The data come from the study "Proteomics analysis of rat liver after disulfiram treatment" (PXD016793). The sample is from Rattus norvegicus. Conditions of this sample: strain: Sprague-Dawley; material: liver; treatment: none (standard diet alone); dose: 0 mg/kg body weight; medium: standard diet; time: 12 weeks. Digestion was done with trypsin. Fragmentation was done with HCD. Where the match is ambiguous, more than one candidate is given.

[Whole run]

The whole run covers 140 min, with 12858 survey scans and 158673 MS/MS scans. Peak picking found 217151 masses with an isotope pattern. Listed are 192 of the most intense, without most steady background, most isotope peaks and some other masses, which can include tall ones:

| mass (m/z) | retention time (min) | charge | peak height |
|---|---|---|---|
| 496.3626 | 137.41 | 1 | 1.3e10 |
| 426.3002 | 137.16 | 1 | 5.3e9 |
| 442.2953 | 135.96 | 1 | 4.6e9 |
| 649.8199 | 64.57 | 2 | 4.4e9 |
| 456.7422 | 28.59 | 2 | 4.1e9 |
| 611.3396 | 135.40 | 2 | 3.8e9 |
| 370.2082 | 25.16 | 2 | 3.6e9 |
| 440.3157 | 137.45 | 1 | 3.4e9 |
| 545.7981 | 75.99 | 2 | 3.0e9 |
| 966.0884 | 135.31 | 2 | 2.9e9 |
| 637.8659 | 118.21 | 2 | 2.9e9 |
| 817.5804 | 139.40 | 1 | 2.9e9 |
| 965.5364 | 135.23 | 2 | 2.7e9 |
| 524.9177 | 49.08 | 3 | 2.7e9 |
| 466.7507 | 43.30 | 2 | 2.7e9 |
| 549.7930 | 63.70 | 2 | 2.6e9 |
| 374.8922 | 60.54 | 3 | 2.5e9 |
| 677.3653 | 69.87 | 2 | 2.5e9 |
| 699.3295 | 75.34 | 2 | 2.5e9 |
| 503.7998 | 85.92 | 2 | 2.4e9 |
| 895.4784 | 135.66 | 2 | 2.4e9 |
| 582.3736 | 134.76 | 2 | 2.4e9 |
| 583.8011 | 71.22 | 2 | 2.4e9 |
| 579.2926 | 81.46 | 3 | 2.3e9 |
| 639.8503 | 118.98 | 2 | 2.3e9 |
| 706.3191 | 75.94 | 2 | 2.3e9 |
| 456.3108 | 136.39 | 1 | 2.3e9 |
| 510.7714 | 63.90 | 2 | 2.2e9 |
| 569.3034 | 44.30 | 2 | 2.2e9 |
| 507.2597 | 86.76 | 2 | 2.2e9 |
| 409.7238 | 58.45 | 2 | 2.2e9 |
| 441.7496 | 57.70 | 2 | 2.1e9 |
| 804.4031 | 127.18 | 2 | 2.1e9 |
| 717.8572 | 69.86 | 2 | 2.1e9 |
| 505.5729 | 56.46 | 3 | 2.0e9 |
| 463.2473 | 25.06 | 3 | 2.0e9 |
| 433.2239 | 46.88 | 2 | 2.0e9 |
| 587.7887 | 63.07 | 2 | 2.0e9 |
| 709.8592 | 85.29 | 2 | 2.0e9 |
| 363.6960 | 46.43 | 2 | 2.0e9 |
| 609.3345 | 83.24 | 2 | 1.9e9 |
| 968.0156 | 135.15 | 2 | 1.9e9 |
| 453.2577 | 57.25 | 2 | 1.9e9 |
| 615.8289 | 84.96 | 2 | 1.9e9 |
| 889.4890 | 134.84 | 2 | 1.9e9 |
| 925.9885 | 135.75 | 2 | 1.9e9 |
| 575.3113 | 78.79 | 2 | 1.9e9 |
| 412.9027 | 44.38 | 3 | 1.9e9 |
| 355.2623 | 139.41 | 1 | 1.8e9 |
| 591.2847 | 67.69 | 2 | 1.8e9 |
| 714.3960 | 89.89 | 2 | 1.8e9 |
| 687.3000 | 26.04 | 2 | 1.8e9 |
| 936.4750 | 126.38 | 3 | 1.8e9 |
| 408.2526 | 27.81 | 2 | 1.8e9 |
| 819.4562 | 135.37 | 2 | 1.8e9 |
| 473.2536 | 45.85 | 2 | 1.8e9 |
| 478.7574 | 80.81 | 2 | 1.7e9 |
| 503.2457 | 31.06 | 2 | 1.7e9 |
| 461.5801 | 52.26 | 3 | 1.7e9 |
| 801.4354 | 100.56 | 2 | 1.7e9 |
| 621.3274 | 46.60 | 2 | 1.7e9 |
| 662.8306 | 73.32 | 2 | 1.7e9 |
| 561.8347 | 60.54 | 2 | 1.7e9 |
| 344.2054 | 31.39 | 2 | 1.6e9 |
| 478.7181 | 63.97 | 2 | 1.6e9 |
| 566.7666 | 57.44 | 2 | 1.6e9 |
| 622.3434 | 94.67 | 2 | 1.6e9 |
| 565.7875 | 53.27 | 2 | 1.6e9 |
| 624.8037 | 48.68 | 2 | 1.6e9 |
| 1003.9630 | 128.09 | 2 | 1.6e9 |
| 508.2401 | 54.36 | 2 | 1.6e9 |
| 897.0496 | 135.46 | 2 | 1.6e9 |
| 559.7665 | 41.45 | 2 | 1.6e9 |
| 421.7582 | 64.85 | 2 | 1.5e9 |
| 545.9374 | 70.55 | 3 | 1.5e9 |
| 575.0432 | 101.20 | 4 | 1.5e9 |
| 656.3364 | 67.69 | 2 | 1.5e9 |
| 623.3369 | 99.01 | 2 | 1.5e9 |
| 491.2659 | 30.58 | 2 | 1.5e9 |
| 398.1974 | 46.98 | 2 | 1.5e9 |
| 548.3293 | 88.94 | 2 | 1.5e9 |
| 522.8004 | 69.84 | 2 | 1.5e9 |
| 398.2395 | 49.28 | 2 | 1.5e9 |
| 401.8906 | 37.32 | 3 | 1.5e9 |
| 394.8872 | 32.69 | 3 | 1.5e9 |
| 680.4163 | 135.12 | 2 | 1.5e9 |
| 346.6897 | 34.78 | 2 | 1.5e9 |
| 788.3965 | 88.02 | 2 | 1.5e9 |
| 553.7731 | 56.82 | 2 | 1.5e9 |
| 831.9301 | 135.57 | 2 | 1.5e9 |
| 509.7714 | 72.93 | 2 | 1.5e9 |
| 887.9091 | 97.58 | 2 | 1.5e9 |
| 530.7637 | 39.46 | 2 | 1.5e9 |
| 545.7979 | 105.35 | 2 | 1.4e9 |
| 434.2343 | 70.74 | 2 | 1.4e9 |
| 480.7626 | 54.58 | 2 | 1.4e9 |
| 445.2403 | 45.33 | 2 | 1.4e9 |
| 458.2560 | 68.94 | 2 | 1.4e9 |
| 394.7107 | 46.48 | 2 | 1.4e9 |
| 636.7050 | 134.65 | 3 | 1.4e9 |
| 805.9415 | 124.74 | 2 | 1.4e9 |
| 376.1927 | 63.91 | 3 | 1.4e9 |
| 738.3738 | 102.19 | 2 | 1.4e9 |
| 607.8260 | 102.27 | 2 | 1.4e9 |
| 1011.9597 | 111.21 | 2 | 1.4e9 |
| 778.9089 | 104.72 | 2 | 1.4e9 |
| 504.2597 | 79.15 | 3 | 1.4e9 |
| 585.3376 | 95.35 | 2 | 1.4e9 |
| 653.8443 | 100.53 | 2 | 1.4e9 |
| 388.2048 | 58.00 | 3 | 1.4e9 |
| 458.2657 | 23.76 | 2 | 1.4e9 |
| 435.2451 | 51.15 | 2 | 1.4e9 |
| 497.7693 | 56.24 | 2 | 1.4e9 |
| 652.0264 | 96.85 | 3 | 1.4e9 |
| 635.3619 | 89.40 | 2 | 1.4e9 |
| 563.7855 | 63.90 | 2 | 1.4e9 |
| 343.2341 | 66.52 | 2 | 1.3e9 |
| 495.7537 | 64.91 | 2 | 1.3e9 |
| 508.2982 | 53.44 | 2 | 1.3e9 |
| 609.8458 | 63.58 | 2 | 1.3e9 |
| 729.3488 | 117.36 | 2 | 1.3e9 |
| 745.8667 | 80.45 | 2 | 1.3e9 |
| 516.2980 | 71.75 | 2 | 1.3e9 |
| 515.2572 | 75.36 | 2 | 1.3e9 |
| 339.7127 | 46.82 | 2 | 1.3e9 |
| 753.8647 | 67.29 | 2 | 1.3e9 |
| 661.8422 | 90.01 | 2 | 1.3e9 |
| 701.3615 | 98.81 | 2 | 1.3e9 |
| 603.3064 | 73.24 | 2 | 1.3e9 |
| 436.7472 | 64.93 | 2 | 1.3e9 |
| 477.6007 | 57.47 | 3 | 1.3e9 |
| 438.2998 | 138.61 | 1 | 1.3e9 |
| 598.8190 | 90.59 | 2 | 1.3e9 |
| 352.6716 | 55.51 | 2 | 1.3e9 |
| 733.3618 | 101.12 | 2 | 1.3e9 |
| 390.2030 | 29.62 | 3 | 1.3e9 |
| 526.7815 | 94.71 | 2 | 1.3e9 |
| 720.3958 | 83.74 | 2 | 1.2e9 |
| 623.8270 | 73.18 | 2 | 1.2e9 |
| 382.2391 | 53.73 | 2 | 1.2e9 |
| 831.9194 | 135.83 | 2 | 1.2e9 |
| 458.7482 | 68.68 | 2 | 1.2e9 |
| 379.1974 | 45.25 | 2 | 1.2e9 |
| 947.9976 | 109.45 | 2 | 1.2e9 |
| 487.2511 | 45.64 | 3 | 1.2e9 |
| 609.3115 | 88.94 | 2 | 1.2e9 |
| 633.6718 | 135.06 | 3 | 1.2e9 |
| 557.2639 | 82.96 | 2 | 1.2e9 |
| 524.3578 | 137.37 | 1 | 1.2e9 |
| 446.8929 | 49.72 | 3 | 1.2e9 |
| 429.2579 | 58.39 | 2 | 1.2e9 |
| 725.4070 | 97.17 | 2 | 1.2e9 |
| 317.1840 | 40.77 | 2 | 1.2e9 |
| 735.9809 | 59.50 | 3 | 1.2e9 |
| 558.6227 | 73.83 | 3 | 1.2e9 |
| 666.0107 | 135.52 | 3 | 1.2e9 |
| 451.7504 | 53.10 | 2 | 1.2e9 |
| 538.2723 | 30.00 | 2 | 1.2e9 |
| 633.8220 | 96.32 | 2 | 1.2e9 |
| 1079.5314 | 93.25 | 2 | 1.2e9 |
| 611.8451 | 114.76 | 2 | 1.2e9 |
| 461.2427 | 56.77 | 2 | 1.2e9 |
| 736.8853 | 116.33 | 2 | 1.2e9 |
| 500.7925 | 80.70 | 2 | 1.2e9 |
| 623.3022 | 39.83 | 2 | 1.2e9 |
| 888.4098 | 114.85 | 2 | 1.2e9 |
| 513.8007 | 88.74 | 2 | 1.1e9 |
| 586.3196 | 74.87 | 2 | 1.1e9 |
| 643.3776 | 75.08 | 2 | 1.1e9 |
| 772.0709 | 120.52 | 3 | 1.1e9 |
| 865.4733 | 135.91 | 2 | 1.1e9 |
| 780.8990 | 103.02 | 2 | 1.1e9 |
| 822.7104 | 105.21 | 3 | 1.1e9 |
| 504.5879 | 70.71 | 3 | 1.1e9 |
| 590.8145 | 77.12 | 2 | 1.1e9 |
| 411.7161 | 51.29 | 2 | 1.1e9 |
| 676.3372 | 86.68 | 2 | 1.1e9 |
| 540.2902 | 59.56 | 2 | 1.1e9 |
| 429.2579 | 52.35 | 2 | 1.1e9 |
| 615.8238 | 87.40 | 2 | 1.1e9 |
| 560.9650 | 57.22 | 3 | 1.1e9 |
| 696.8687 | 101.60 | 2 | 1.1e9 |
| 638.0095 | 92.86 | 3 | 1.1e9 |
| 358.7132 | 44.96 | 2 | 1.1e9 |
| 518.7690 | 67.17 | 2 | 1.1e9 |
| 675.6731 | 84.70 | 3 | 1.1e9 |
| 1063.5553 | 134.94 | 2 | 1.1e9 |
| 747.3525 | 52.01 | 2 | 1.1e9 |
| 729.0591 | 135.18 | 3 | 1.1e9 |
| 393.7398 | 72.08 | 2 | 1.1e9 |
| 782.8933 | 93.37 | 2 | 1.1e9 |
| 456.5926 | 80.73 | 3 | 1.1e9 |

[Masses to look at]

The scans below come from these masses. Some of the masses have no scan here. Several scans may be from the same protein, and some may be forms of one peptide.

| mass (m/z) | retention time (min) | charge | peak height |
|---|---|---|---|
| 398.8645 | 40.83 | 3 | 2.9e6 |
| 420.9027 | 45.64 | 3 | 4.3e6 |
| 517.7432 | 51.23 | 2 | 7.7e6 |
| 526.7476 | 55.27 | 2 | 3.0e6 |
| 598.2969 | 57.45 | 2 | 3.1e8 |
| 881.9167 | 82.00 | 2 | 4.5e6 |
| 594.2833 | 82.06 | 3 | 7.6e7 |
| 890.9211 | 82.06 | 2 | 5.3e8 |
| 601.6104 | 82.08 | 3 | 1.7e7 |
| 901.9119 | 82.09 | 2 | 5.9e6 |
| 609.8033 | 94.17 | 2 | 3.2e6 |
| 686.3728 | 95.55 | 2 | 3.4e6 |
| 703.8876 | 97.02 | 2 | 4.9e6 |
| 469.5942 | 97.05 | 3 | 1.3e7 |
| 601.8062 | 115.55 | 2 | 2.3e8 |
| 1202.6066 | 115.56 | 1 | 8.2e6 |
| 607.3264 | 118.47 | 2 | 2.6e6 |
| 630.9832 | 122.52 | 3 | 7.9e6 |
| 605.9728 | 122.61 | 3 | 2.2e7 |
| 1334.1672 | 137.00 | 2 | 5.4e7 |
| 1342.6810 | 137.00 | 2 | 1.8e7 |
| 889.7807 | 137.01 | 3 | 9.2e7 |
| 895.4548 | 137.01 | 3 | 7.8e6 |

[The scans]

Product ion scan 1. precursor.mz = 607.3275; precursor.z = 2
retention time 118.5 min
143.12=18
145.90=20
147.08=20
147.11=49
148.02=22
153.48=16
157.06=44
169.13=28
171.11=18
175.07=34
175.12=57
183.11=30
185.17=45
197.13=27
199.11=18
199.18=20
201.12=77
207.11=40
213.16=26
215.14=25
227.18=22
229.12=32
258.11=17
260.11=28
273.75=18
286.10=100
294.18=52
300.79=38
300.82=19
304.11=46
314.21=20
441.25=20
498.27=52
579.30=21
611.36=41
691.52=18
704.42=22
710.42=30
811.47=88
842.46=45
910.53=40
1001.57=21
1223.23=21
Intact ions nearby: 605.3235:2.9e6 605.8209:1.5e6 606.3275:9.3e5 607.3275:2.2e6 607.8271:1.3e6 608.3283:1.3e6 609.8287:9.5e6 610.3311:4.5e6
Rank 1: SSEVTVIGFFK, probability 99%
Source protein: Protein disulfide-isomerase (P4hb, P04785)
Peaks accounted for: 143.12 -> int. IG-28; 147.08 -> a2; 147.11 -> y1; 157.06 -> b2-18; 171.11 -> int. IG; 175.07 -> b2; 183.11 -> int. VT-18; 185.17 -> int. VI-28; 201.12 -> int. VT; 213.16 -> int. VI; 229.12 -> int. EV; 286.10 -> b3-18; 294.18 -> y2; 304.11 -> b3; 314.21 -> int. TVI; 441.25 -> y3; 498.27 -> y4; 611.36 -> y5; 811.47 -> y7

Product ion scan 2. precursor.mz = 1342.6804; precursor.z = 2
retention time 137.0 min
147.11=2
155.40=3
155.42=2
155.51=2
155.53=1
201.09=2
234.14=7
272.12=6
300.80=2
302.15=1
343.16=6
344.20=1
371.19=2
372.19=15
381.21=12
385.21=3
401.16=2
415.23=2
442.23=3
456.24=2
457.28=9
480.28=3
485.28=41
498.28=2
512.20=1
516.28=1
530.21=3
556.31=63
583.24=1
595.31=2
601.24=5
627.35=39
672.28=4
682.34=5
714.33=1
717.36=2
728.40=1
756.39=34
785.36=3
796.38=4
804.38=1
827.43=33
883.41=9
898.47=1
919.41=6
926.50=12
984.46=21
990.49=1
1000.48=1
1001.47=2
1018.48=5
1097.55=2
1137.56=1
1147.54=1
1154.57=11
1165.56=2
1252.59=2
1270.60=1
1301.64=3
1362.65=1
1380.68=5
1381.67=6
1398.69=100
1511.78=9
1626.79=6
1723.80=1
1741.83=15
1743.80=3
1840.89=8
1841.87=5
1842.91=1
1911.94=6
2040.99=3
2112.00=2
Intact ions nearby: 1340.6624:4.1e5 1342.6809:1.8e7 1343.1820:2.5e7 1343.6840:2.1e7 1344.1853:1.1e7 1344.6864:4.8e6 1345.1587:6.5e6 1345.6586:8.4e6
Rank 1: QFLLAAEAVDDIPFGITSNSDVFSK, probability 99%
Source protein: Protein disulfide-isomerase (P4hb, P04785)
Peaks accounted for: 147.11 -> y1; 201.09 -> int. AE; 234.14 -> y2; 272.12 -> int. AAE; 302.15 -> int. PFG; 343.16 -> int. AAEA; 371.19 -> int. AEAV; 372.19 -> b3-17; 381.21 -> y3; 385.21 -> int. LAAE; 401.16 -> int. AVDD; 415.23 -> int. IPFG; 480.28 -> y4; 485.28 -> b4-17; 516.28 -> int. PFGIT; 556.31 -> b5-17; 595.31 -> y5; 627.35 -> b6-17; 682.34 -> y6; 756.39 -> y14^2+; 796.38 -> y7; 827.43 -> b8-17; 883.41 -> y8; 926.50 -> b9-17; 984.46 -> y9; 1097.55 -> y10; 1154.57 -> y11; 1301.64 -> y12; 1380.68 -> y13-18; 1381.67 -> y13-17; 1398.69 -> y13; 1511.78 -> y14; 1626.79 -> y15; 1723.80 -> y16-18; 1741.83 -> y16; 1840.89 -> y17; 1911.94 -> y18; 2040.99 -> y19; 2112.00 -> y20

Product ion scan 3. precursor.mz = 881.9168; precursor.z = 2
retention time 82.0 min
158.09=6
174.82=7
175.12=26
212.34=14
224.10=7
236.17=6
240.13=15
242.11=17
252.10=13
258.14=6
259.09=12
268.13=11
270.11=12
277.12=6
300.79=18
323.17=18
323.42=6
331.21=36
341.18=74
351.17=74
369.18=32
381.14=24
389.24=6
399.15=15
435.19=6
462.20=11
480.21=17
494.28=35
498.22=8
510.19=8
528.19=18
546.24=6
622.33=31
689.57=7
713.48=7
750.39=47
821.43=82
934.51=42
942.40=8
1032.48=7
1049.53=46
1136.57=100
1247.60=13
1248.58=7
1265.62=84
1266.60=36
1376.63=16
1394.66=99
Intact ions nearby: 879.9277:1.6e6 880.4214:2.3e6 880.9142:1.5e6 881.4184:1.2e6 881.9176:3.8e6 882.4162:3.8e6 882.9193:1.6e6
Rank 1: VD(-18.01)ATEESDLAQQYGVR, probability 75% / VDAT(-18.01)EESDLAQQYGVR, probability 10% / none of these, probability 15%
The fragments leave the site open.
Source protein: Protein disulfide-isomerase (P4hb, P04785)
Peaks accounted for, assuming the first: 158.09 -> y1-17; 175.12 -> y1; 240.13 -> a3; 252.10 -> int. D(-18.01)AT-18; 259.09 -> int. EE; 268.13 -> b3; 270.11 -> int. D(-18.01)AT; 331.21 -> y3; 341.18 -> a4; 351.17 -> b4-18; 369.18 -> b4; 399.15 -> int. D(-18.01)ATE; 480.21 -> b5-18; 494.28 -> y4; 498.22 -> b5; 622.33 -> y5; 750.39 -> y6; 821.43 -> y7; 934.51 -> y8; 942.40 -> b9; 1049.53 -> y9; 1136.57 -> y10; 1247.60 -> y11-18; 1248.58 -> y11-17; 1265.62 -> y11; 1376.63 -> y12-18; 1394.66 -> y12

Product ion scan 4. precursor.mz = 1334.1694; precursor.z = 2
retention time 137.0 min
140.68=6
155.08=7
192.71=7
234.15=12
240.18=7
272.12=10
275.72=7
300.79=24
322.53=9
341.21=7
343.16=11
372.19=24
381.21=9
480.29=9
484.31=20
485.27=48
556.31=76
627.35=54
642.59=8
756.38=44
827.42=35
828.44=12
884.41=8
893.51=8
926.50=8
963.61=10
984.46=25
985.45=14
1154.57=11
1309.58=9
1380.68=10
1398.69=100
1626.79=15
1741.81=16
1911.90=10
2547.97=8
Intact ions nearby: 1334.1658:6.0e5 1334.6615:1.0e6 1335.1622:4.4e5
Relative to scan 2, this peptide measures about 17.02 Da lighter. The peaks in common include that scan's y2, y3, y4, y9, y11, y13, y15 and y16.
Rank 1: (-17.03)-QFLLAAEAVDDIPFGITSNSDVFSK, probability 99%
Source protein: Protein disulfide-isomerase (P4hb, P04785)
Peaks accounted for: 234.15 -> y2; 272.12 -> int. AAE; 343.16 -> int. AAEA; 372.19 -> b3; 381.21 -> y3; 480.29 -> y4; 485.27 -> b4; 556.31 -> b5; 627.35 -> b6; 756.38 -> b7; 827.42 -> b8; 926.50 -> b9; 984.46 -> y9; 1154.57 -> y11; 1380.68 -> y13-18; 1398.69 -> y13; 1626.79 -> y15; 1741.81 -> y16

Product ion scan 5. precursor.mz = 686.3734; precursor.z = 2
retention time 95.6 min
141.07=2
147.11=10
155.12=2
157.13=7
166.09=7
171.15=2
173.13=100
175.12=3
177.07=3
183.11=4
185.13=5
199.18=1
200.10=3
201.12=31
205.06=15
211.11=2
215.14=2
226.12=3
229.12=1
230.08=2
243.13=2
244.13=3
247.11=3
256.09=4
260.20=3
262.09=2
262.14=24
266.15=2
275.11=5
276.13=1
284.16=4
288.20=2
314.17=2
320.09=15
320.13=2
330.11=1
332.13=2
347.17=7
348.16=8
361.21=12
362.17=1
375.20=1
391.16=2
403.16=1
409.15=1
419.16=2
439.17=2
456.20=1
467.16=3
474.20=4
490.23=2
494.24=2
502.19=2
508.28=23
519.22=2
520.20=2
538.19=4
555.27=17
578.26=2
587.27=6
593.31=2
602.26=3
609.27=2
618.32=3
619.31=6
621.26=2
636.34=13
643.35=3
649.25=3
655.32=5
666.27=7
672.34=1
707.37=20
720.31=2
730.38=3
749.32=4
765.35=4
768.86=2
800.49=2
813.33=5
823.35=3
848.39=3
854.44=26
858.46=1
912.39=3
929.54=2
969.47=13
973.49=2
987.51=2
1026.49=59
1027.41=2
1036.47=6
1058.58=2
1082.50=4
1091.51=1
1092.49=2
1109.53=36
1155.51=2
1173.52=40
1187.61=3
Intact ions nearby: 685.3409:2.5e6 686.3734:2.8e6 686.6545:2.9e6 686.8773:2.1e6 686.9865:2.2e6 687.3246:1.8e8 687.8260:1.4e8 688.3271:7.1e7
Rank 1: ALEEEDNVLVLK, probability 35% / none of these, probability 65%
Source protein: Protein disulfide-isomerase (P4hb, P04785), if the peptide is right
Peaks accounted for: 147.11 -> y1; 157.13 -> a2; 185.13 -> b2; 260.20 -> y2; 314.17 -> b3; 800.49 -> y7; 929.54 -> y8; 1058.58 -> y9; 1187.61 -> y10

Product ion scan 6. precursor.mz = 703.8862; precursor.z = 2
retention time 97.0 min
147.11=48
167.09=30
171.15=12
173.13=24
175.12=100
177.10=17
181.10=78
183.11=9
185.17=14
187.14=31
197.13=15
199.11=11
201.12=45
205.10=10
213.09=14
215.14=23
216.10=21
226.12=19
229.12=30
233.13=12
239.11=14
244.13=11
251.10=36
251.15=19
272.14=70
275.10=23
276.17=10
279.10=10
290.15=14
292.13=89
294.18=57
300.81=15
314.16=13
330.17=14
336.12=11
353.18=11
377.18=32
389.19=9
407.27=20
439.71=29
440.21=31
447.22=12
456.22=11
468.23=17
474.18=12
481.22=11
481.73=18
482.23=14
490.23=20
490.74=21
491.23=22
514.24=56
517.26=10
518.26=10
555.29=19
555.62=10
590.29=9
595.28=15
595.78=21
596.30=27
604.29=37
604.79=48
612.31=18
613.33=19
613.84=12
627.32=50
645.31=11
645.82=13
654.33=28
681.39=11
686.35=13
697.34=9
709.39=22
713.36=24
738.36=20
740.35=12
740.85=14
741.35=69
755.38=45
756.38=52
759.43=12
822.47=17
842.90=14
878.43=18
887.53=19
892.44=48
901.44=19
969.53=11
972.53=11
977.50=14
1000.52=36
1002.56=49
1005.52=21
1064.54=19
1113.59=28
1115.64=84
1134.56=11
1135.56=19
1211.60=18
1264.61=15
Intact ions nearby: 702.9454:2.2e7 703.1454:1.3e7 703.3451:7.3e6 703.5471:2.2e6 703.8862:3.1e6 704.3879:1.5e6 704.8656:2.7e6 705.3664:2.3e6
Rank 1: YQLDKD(-18.01)GVVLFK, probability 85% / none of these, probability 15%
Source protein: Protein disulfide-isomerase (P4hb, P04785)
Peaks accounted for: 147.11 -> y1; 275.10 -> b2-17; 276.17 -> y2-18; 292.13 -> b2; 294.18 -> y2; 353.18 -> int. D(-18.01)GVV; 407.27 -> y3; 613.84 -> y11-17^2+; 759.43 -> y7; 887.53 -> y8; 901.44 -> b8; 1000.52 -> b9; 1002.56 -> y9; 1113.59 -> b10; 1115.64 -> y10

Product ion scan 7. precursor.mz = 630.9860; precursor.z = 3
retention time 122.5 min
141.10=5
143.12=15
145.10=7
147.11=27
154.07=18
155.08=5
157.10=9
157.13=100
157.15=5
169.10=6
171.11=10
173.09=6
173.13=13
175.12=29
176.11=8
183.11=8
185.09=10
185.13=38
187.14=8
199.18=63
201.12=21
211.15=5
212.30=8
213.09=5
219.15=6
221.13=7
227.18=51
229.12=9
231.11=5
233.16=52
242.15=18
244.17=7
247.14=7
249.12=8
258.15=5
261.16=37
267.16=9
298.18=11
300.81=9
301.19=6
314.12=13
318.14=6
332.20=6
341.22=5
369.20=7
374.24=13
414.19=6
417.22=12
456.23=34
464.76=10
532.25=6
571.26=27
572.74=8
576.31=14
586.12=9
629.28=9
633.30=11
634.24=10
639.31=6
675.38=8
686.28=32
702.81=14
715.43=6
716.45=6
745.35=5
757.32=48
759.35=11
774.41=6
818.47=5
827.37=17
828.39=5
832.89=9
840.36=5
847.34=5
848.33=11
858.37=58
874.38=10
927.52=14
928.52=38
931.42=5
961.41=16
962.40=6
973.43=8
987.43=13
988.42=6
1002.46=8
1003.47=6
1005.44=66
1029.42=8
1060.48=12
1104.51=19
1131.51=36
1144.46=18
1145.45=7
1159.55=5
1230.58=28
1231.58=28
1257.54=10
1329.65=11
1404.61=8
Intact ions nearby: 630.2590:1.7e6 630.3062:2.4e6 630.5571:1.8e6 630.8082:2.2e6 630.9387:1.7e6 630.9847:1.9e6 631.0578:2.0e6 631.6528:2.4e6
Rank 1: ILFIFIDSDH(+57.02)TDNQR, probability 90%
Source protein: Protein disulfide-isomerase (P4hb, P04785)
Peaks accounted for: 175.12 -> y1; 199.18 -> a2; 227.18 -> b2; 374.24 -> b3; 414.19 -> y6^2+; 417.22 -> y3; 532.25 -> y4; 572.74 -> y9^2+; 629.28 -> y10^2+; 633.30 -> y5; 702.81 -> y11^2+; 759.35 -> y12^2+; 827.37 -> y6; 832.89 -> y13^2+; 1144.46 -> y9; 1257.54 -> y10; 1404.61 -> y11

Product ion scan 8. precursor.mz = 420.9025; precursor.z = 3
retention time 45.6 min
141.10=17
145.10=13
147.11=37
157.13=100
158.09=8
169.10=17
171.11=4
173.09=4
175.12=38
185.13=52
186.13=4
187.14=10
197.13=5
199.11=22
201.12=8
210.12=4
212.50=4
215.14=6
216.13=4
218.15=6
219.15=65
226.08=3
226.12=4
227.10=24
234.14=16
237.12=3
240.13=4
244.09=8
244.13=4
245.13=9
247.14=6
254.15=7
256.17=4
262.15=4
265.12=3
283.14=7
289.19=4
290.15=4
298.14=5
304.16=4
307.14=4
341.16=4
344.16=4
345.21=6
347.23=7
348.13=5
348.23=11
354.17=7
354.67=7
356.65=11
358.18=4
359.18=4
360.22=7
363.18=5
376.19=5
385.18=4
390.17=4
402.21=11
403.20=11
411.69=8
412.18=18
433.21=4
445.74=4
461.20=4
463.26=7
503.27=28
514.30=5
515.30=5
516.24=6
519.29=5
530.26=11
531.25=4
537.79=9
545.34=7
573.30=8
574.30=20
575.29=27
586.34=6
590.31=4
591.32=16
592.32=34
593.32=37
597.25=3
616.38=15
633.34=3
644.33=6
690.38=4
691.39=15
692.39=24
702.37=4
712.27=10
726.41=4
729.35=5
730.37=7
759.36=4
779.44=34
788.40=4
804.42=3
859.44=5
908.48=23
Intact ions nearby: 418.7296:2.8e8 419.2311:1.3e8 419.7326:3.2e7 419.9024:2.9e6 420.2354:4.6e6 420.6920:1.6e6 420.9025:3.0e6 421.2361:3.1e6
Rank 1: ALAPEYAK(+57.02)AAAK, probability 90%
Source protein: Protein disulfide-isomerase (P4hb, P04785)
Peaks accounted for: 145.10 -> y3^2+; 147.11 -> y1; 157.13 -> a2; 185.13 -> b2; 201.12 -> y2-17; 218.15 -> y2; 256.17 -> b3; 289.19 -> y3; 298.14 -> int. APE; 360.22 -> y4; 390.17 -> int. PEY; 445.74 -> y8-18^2+; 461.20 -> int. APEY; 503.27 -> y9^2+; 545.34 -> y5; 616.38 -> y6; 779.44 -> y7; 908.48 -> y8

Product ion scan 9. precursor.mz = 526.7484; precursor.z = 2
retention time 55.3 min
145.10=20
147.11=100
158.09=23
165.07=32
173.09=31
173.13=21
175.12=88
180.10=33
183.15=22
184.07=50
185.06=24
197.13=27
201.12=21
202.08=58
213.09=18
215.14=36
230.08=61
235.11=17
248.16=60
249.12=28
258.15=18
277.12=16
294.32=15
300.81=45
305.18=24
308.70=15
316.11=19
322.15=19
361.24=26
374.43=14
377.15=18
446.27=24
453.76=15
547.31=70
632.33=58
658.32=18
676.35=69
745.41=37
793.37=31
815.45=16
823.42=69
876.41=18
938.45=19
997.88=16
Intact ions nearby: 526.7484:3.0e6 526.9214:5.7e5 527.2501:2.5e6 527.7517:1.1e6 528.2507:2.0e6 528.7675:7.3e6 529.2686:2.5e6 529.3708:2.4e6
Rank 1: NN(+0.98)FEGEITK, probability 85% / N(+0.98)NFEGEITK, probability 10%
The fragments leave the site open.
Source protein: Protein disulfide-isomerase (P4hb, P04785)
Peaks accounted for, assuming the first: 147.11 -> y1; 202.08 -> a2; 230.08 -> b2; 248.16 -> y2; 316.11 -> int. EGE; 361.24 -> y3; 377.15 -> b3; 547.31 -> y5; 676.35 -> y6; 823.42 -> y7; 938.45 -> y8

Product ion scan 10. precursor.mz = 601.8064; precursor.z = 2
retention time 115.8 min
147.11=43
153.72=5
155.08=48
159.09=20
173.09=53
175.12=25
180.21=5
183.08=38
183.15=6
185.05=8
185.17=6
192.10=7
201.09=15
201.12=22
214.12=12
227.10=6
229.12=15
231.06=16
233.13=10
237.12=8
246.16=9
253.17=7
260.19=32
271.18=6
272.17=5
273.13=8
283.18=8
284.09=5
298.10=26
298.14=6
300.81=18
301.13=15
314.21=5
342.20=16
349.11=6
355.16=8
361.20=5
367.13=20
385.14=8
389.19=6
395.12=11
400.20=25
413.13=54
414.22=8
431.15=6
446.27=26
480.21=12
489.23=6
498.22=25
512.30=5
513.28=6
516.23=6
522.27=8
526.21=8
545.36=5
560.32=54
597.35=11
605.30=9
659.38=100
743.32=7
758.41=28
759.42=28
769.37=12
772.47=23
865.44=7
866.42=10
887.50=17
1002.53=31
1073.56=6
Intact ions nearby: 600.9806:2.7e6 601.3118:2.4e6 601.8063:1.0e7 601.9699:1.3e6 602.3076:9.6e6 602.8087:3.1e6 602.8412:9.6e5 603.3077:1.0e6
Rank 1: EADDIVNWLK, probability 99%
Source protein: Protein disulfide-isomerase (P4hb, P04785)
Peaks accounted for: 147.11 -> y1; 159.09 -> W immonium; 173.09 -> a2; 183.08 -> b2-18; 201.09 -> b2; 201.12 -> int. DI-28; 214.12 -> int. VN; 229.12 -> int. DI; 231.06 -> int. DD; 260.19 -> y2; 273.13 -> int. NW-28; 298.10 -> b3-18; 301.13 -> int. NW; 400.20 -> int. VNW; 413.13 -> b4-18; 414.22 -> int. NWL; 431.15 -> b4; 446.27 -> y3; 513.28 -> int. IVNW; 526.21 -> b5-18; 560.32 -> y4; 659.38 -> y5; 772.47 -> y6; 887.50 -> y7; 1002.53 -> y8; 1073.56 -> y9

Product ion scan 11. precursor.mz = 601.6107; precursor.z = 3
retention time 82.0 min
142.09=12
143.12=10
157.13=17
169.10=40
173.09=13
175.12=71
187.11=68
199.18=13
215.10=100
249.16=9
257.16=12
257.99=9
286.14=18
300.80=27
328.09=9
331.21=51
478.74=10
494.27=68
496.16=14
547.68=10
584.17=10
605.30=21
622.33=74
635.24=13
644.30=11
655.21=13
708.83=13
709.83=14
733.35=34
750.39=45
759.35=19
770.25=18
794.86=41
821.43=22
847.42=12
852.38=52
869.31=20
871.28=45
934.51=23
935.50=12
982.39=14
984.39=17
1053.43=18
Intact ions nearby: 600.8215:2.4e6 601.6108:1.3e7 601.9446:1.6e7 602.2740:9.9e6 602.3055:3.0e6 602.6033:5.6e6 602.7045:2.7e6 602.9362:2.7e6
Rank 1: VDATEESDLAQQYGVR, carrying a sodium ion in place of a proton (+21.982 Da) at an undetermined site, probability 90%
Source protein: Protein disulfide-isomerase (P4hb, P04785)
Peaks accounted for: 173.09 -> int. AT; 175.12 -> y1; 187.11 -> a2; 215.10 -> b2; 257.16 -> y2-17; 286.14 -> b3; 331.21 -> y3; 494.27 -> y4; 605.30 -> y5-17; 622.33 -> y5; 644.30 -> y11^2+; 708.83 -> y12^2+; 733.35 -> y6-17; 750.39 -> y6; 759.35 -> y13^2+; 794.86 -> y14^2+; 821.43 -> y7; 852.38 -> y15^2+; 869.31 -> b8; 934.51 -> y8; 982.39 -> b9; 1053.43 -> b10

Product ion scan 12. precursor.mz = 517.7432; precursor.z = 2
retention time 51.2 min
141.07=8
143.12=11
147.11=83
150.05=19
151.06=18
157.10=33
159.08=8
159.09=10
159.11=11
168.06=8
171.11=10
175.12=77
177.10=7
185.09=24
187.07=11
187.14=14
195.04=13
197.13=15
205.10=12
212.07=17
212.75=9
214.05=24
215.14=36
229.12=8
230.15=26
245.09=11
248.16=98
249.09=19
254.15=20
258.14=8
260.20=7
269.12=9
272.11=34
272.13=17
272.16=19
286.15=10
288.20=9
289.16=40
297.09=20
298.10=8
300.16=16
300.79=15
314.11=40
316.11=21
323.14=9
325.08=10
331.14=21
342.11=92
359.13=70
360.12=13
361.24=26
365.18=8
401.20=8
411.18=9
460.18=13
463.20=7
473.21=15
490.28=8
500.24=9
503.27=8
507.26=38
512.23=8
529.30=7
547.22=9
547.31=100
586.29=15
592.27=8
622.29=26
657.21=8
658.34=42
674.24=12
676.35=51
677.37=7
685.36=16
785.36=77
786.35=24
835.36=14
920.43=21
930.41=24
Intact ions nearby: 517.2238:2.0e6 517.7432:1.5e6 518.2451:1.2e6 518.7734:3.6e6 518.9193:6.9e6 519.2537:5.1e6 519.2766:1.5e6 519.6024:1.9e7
Rank 1: N(-17.03)NFEGEITK, probability 35% / NN(-17.03)FEGEITK, probability 35% / none of these, probability 30%
The fragments leave the site open.
Source protein: Protein disulfide-isomerase (P4hb, P04785), if the peptide is right
Peaks accounted for, assuming the first: 147.11 -> y1; 195.04 -> b2-17; 212.07 -> b2; 230.15 -> y2-18; 248.16 -> y2; 298.10 -> int. EGE-18; 300.16 -> int. GEI; 316.11 -> int. EGE; 331.14 -> a3; 342.11 -> b3-17; 359.13 -> b3; 361.24 -> y3; 401.20 -> int. GEIT; 490.28 -> y4; 529.30 -> y5-18; 547.31 -> y5; 657.21 -> b6-17; 658.34 -> y6-18; 674.24 -> b6; 676.35 -> y6; 920.43 -> y8-17

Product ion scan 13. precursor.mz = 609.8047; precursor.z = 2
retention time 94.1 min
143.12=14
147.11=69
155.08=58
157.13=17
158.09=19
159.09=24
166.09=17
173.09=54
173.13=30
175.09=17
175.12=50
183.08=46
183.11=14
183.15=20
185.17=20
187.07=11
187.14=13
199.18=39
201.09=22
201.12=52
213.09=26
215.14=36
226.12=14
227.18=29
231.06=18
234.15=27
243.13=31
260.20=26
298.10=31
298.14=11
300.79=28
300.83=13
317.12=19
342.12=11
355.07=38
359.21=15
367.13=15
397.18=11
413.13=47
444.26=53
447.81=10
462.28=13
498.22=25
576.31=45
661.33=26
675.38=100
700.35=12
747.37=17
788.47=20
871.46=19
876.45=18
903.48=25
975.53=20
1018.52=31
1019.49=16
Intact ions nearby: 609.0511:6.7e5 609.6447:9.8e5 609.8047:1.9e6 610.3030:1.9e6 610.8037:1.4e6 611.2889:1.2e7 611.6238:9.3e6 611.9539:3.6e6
Relative to scan 10, this peptide measures about 16.00 Da heavier. Recurring here: scan 10's b2, y1 and y2. Moved by the same mass: that scan's y4 to 576.31, y5 to 675.38, y6 to 788.47, y8 to 1018.52.
Rank 1: EADDIVNW(+15.99)LK, probability 75% / none of these, probability 25%
Source protein: Protein disulfide-isomerase (P4hb, P04785), if the peptide is right
Peaks accounted for: 147.11 -> y1; 159.09 -> W immonium; 173.09 -> a2; 183.08 -> b2-18; 201.09 -> b2; 260.20 -> y2; 298.10 -> b3-18; 413.13 -> b4-18; 444.26 -> y3-18; 576.31 -> y4; 675.38 -> y5; 788.47 -> y6; 1018.52 -> y8

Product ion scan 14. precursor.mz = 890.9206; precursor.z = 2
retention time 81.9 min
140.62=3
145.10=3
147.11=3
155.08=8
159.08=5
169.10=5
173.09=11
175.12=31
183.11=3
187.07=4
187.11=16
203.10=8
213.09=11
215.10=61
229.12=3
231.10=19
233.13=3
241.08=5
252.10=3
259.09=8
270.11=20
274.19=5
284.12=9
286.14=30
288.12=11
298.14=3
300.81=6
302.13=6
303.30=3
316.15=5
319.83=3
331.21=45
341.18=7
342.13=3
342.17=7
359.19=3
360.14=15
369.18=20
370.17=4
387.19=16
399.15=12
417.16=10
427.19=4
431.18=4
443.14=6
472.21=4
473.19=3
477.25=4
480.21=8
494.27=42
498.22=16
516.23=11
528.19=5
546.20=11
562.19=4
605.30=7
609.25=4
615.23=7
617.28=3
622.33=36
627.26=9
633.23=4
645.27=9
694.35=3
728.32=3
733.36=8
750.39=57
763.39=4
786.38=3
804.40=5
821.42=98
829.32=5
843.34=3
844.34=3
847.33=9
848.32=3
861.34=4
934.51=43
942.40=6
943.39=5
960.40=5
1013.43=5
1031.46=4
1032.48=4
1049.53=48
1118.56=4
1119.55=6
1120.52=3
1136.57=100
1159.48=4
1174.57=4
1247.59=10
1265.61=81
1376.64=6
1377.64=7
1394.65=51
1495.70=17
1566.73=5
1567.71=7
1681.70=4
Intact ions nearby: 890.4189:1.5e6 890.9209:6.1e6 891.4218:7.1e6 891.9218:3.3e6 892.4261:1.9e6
Relative to scan 11, the neutral mass is about 21.98 Da lighter. Shared peaks include that scan's b3, y1, y3, y4, y5, y6, y7 and y8. Shifted by that mass: that scan's b8 to 847.33, b9 to 960.40, b10 to 1031.46.
Rank 1: VDATEESDLAQQYGVR, probability 99%
Source protein: Protein disulfide-isomerase (P4hb, P04785)
Peaks accounted for: 145.10 -> int. AT-28; 155.08 -> int. AT-18; 159.08 -> int. DA-28; 173.09 -> int. AT; 175.12 -> y1; 187.07 -> int. DA; 187.11 -> a2; 203.10 -> int. TE-28; 213.09 -> int. TE-18; 215.10 -> b2; 229.12 -> int. DL; 231.10 -> int. TE; 241.08 -> int. EE-18; 259.09 -> int. EE; 270.11 -> int. DAT-18; 274.19 -> y2; 284.12 -> int. ATE-18; 286.14 -> b3; 288.12 -> int. DAT; 298.14 -> int. SDL-18; 302.13 -> int. ATE; 316.15 -> int. SDL; 331.21 -> y3; 359.19 -> a4; 360.14 -> int. TEE; 369.18 -> b4-18; 387.19 -> b4; 417.16 -> int. DATE; 431.18 -> int. ATEE; 477.25 -> y4-17; 494.27 -> y4; 498.22 -> b5-18; 516.23 -> b5; 605.30 -> y5-17; 617.28 -> a6; 622.33 -> y5; 627.26 -> b6-18; 645.27 -> b6; 733.36 -> y6-17; 750.39 -> y6; 804.40 -> y7-17; 821.42 -> y7; 829.32 -> b8-18; 847.33 -> b8; 934.51 -> y8; 942.40 -> b9-18; 960.40 -> b9; 1031.46 -> b10; 1049.53 -> y9; 1118.56 -> y10-18; 1119.55 -> y10-17; 1136.57 -> y10; 1247.59 -> y11-18; 1265.61 -> y11; 1376.64 -> y12-18; 1377.64 -> y12-17; 1394.65 -> y12; 1495.70 -> y13; 1566.73 -> y14

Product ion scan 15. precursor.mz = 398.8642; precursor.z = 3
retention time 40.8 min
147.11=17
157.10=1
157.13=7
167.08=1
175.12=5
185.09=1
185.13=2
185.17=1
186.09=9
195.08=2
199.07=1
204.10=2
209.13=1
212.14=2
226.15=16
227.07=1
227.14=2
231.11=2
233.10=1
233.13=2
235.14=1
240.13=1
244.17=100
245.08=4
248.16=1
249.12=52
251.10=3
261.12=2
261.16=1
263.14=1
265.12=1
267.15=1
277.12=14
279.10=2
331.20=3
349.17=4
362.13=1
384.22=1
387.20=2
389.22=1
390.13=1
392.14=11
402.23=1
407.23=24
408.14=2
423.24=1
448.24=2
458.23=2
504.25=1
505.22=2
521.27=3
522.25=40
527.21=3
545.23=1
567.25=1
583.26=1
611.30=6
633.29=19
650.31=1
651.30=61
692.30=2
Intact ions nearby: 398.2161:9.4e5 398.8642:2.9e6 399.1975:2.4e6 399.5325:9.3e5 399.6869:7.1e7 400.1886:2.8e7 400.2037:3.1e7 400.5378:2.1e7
Rank 1: FFKN(-17.03)GDTASPK, probability 70% / none of these, probability 30%
Source protein: Protein disulfide-isomerase (P4hb, P04785), if the peptide is right
Peaks accounted for: 147.11 -> y1; 157.10 -> y3-18^2+; 226.15 -> y2-18; 227.14 -> y2-17; 244.17 -> y2; 267.15 -> a2; 331.20 -> y3; 384.22 -> y4-18; 402.23 -> y4; 423.24 -> b3; 692.30 -> b6

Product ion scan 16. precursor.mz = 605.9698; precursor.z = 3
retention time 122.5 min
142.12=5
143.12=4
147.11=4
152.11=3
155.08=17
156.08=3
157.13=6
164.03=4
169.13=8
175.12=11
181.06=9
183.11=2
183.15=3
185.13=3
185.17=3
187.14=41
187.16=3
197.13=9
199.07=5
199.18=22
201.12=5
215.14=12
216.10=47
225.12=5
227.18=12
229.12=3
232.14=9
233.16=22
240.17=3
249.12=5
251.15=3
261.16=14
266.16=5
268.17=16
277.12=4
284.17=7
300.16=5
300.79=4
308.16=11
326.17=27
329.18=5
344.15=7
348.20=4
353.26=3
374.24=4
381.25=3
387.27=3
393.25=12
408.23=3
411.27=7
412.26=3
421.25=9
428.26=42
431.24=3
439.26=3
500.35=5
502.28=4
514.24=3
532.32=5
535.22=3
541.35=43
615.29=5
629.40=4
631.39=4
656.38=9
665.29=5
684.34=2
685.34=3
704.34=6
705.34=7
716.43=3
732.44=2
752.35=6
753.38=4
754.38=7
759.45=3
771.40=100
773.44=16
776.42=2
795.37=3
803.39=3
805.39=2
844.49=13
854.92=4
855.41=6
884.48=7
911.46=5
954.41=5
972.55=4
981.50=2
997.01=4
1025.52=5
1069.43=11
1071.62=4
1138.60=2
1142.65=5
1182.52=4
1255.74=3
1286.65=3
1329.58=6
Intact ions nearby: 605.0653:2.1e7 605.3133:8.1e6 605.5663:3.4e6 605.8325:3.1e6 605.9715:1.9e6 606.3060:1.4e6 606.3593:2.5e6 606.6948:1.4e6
Rank 1: ILFIFIDSDHTD(-18.01)NQR, probability 35% / none of these, probability 65%
Source protein: Protein disulfide-isomerase (P4hb, P04785), if the peptide is right
Peaks accounted for: 175.12 -> y1; 199.18 -> a2; 227.18 -> b2; 374.24 -> b3; 514.24 -> y4; 535.22 -> y9^2+; 615.29 -> y5; 665.29 -> y11^2+; 752.35 -> y6; 795.37 -> y13^2+; 844.49 -> b7-18; 954.41 -> y8; 1069.43 -> y9; 1182.52 -> y10; 1329.58 -> y11

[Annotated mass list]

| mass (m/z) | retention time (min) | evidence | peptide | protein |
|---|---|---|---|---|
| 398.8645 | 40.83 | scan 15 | FFKN(-17.03)GDTASPK (uncertain) | P4hb, if the peptide is right |
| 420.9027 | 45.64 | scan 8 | ALAPEYAK(+57.02)AAAK | P4hb |
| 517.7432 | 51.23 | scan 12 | N(-17.03)NFEGEITK (only a guess) | P4hb, if the peptide is right |
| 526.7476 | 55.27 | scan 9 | NN(+0.98)FEGEITK (site uncertain) | P4hb |
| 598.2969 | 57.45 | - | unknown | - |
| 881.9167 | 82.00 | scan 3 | VD(-18.01)ATEESDLAQQYGVR (site uncertain) | P4hb |
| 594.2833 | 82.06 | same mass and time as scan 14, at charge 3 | VDATEESDLAQQYGVR | P4hb |
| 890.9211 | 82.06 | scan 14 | VDATEESDLAQQYGVR | P4hb |
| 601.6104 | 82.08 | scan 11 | VDATEESDLAQQYGVR plus a sodium ion in place of a proton (+21.982 Da), site not determined | P4hb |
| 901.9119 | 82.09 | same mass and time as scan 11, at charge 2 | VDATEESDLAQQYGVR and a sodium ion in place of a proton (+21.982 Da), position not fixed by the fragments | P4hb |
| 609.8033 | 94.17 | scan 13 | EADDIVNW(+15.99)LK (uncertain) | P4hb, if the peptide is right |
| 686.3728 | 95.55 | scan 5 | ALEEEDNVLVLK (only a guess) | P4hb, if the peptide is right |
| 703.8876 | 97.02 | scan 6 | YQLDKD(-18.01)GVVLFK | P4hb |
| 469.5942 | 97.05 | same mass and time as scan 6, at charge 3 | YQLDKD(-18.01)GVVLFK | P4hb |
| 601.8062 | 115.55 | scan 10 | EADDIVNWLK | P4hb |
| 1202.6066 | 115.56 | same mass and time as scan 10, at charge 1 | EADDIVNWLK | P4hb |
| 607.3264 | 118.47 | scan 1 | SSEVTVIGFFK | P4hb |
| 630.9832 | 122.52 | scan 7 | ILFIFIDSDH(+57.02)TDNQR | P4hb |
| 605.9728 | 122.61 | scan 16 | ILFIFIDSDHTD(-18.01)NQR (only a guess) | P4hb, if the peptide is right |
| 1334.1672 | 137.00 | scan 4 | (-17.03)-QFLLAAEAVDDIPFGITSNSDVFSK | P4hb |
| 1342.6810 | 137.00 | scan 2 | QFLLAAEAVDDIPFGITSNSDVFSK | P4hb |
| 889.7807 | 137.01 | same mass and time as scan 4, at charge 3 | (-17.03)-QFLLAAEAVDDIPFGITSNSDVFSK | P4hb |
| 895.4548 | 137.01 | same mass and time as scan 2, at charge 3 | QFLLAAEAVDDIPFGITSNSDVFSK | P4hb |

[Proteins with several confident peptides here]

- Scans 1, 2, 3, 4, 6, 7, 8, 9, 10, 11 and 14: 8 peptides of Protein disulfide-isomerase (P4hb, P04785). These scans cover residues 60-71, 84-99, 123-132, 154-164, 173-209, 216-224 and 288-302 of its 509 residues. Scans 5, 12, 13, 15 and 16 may belong here too.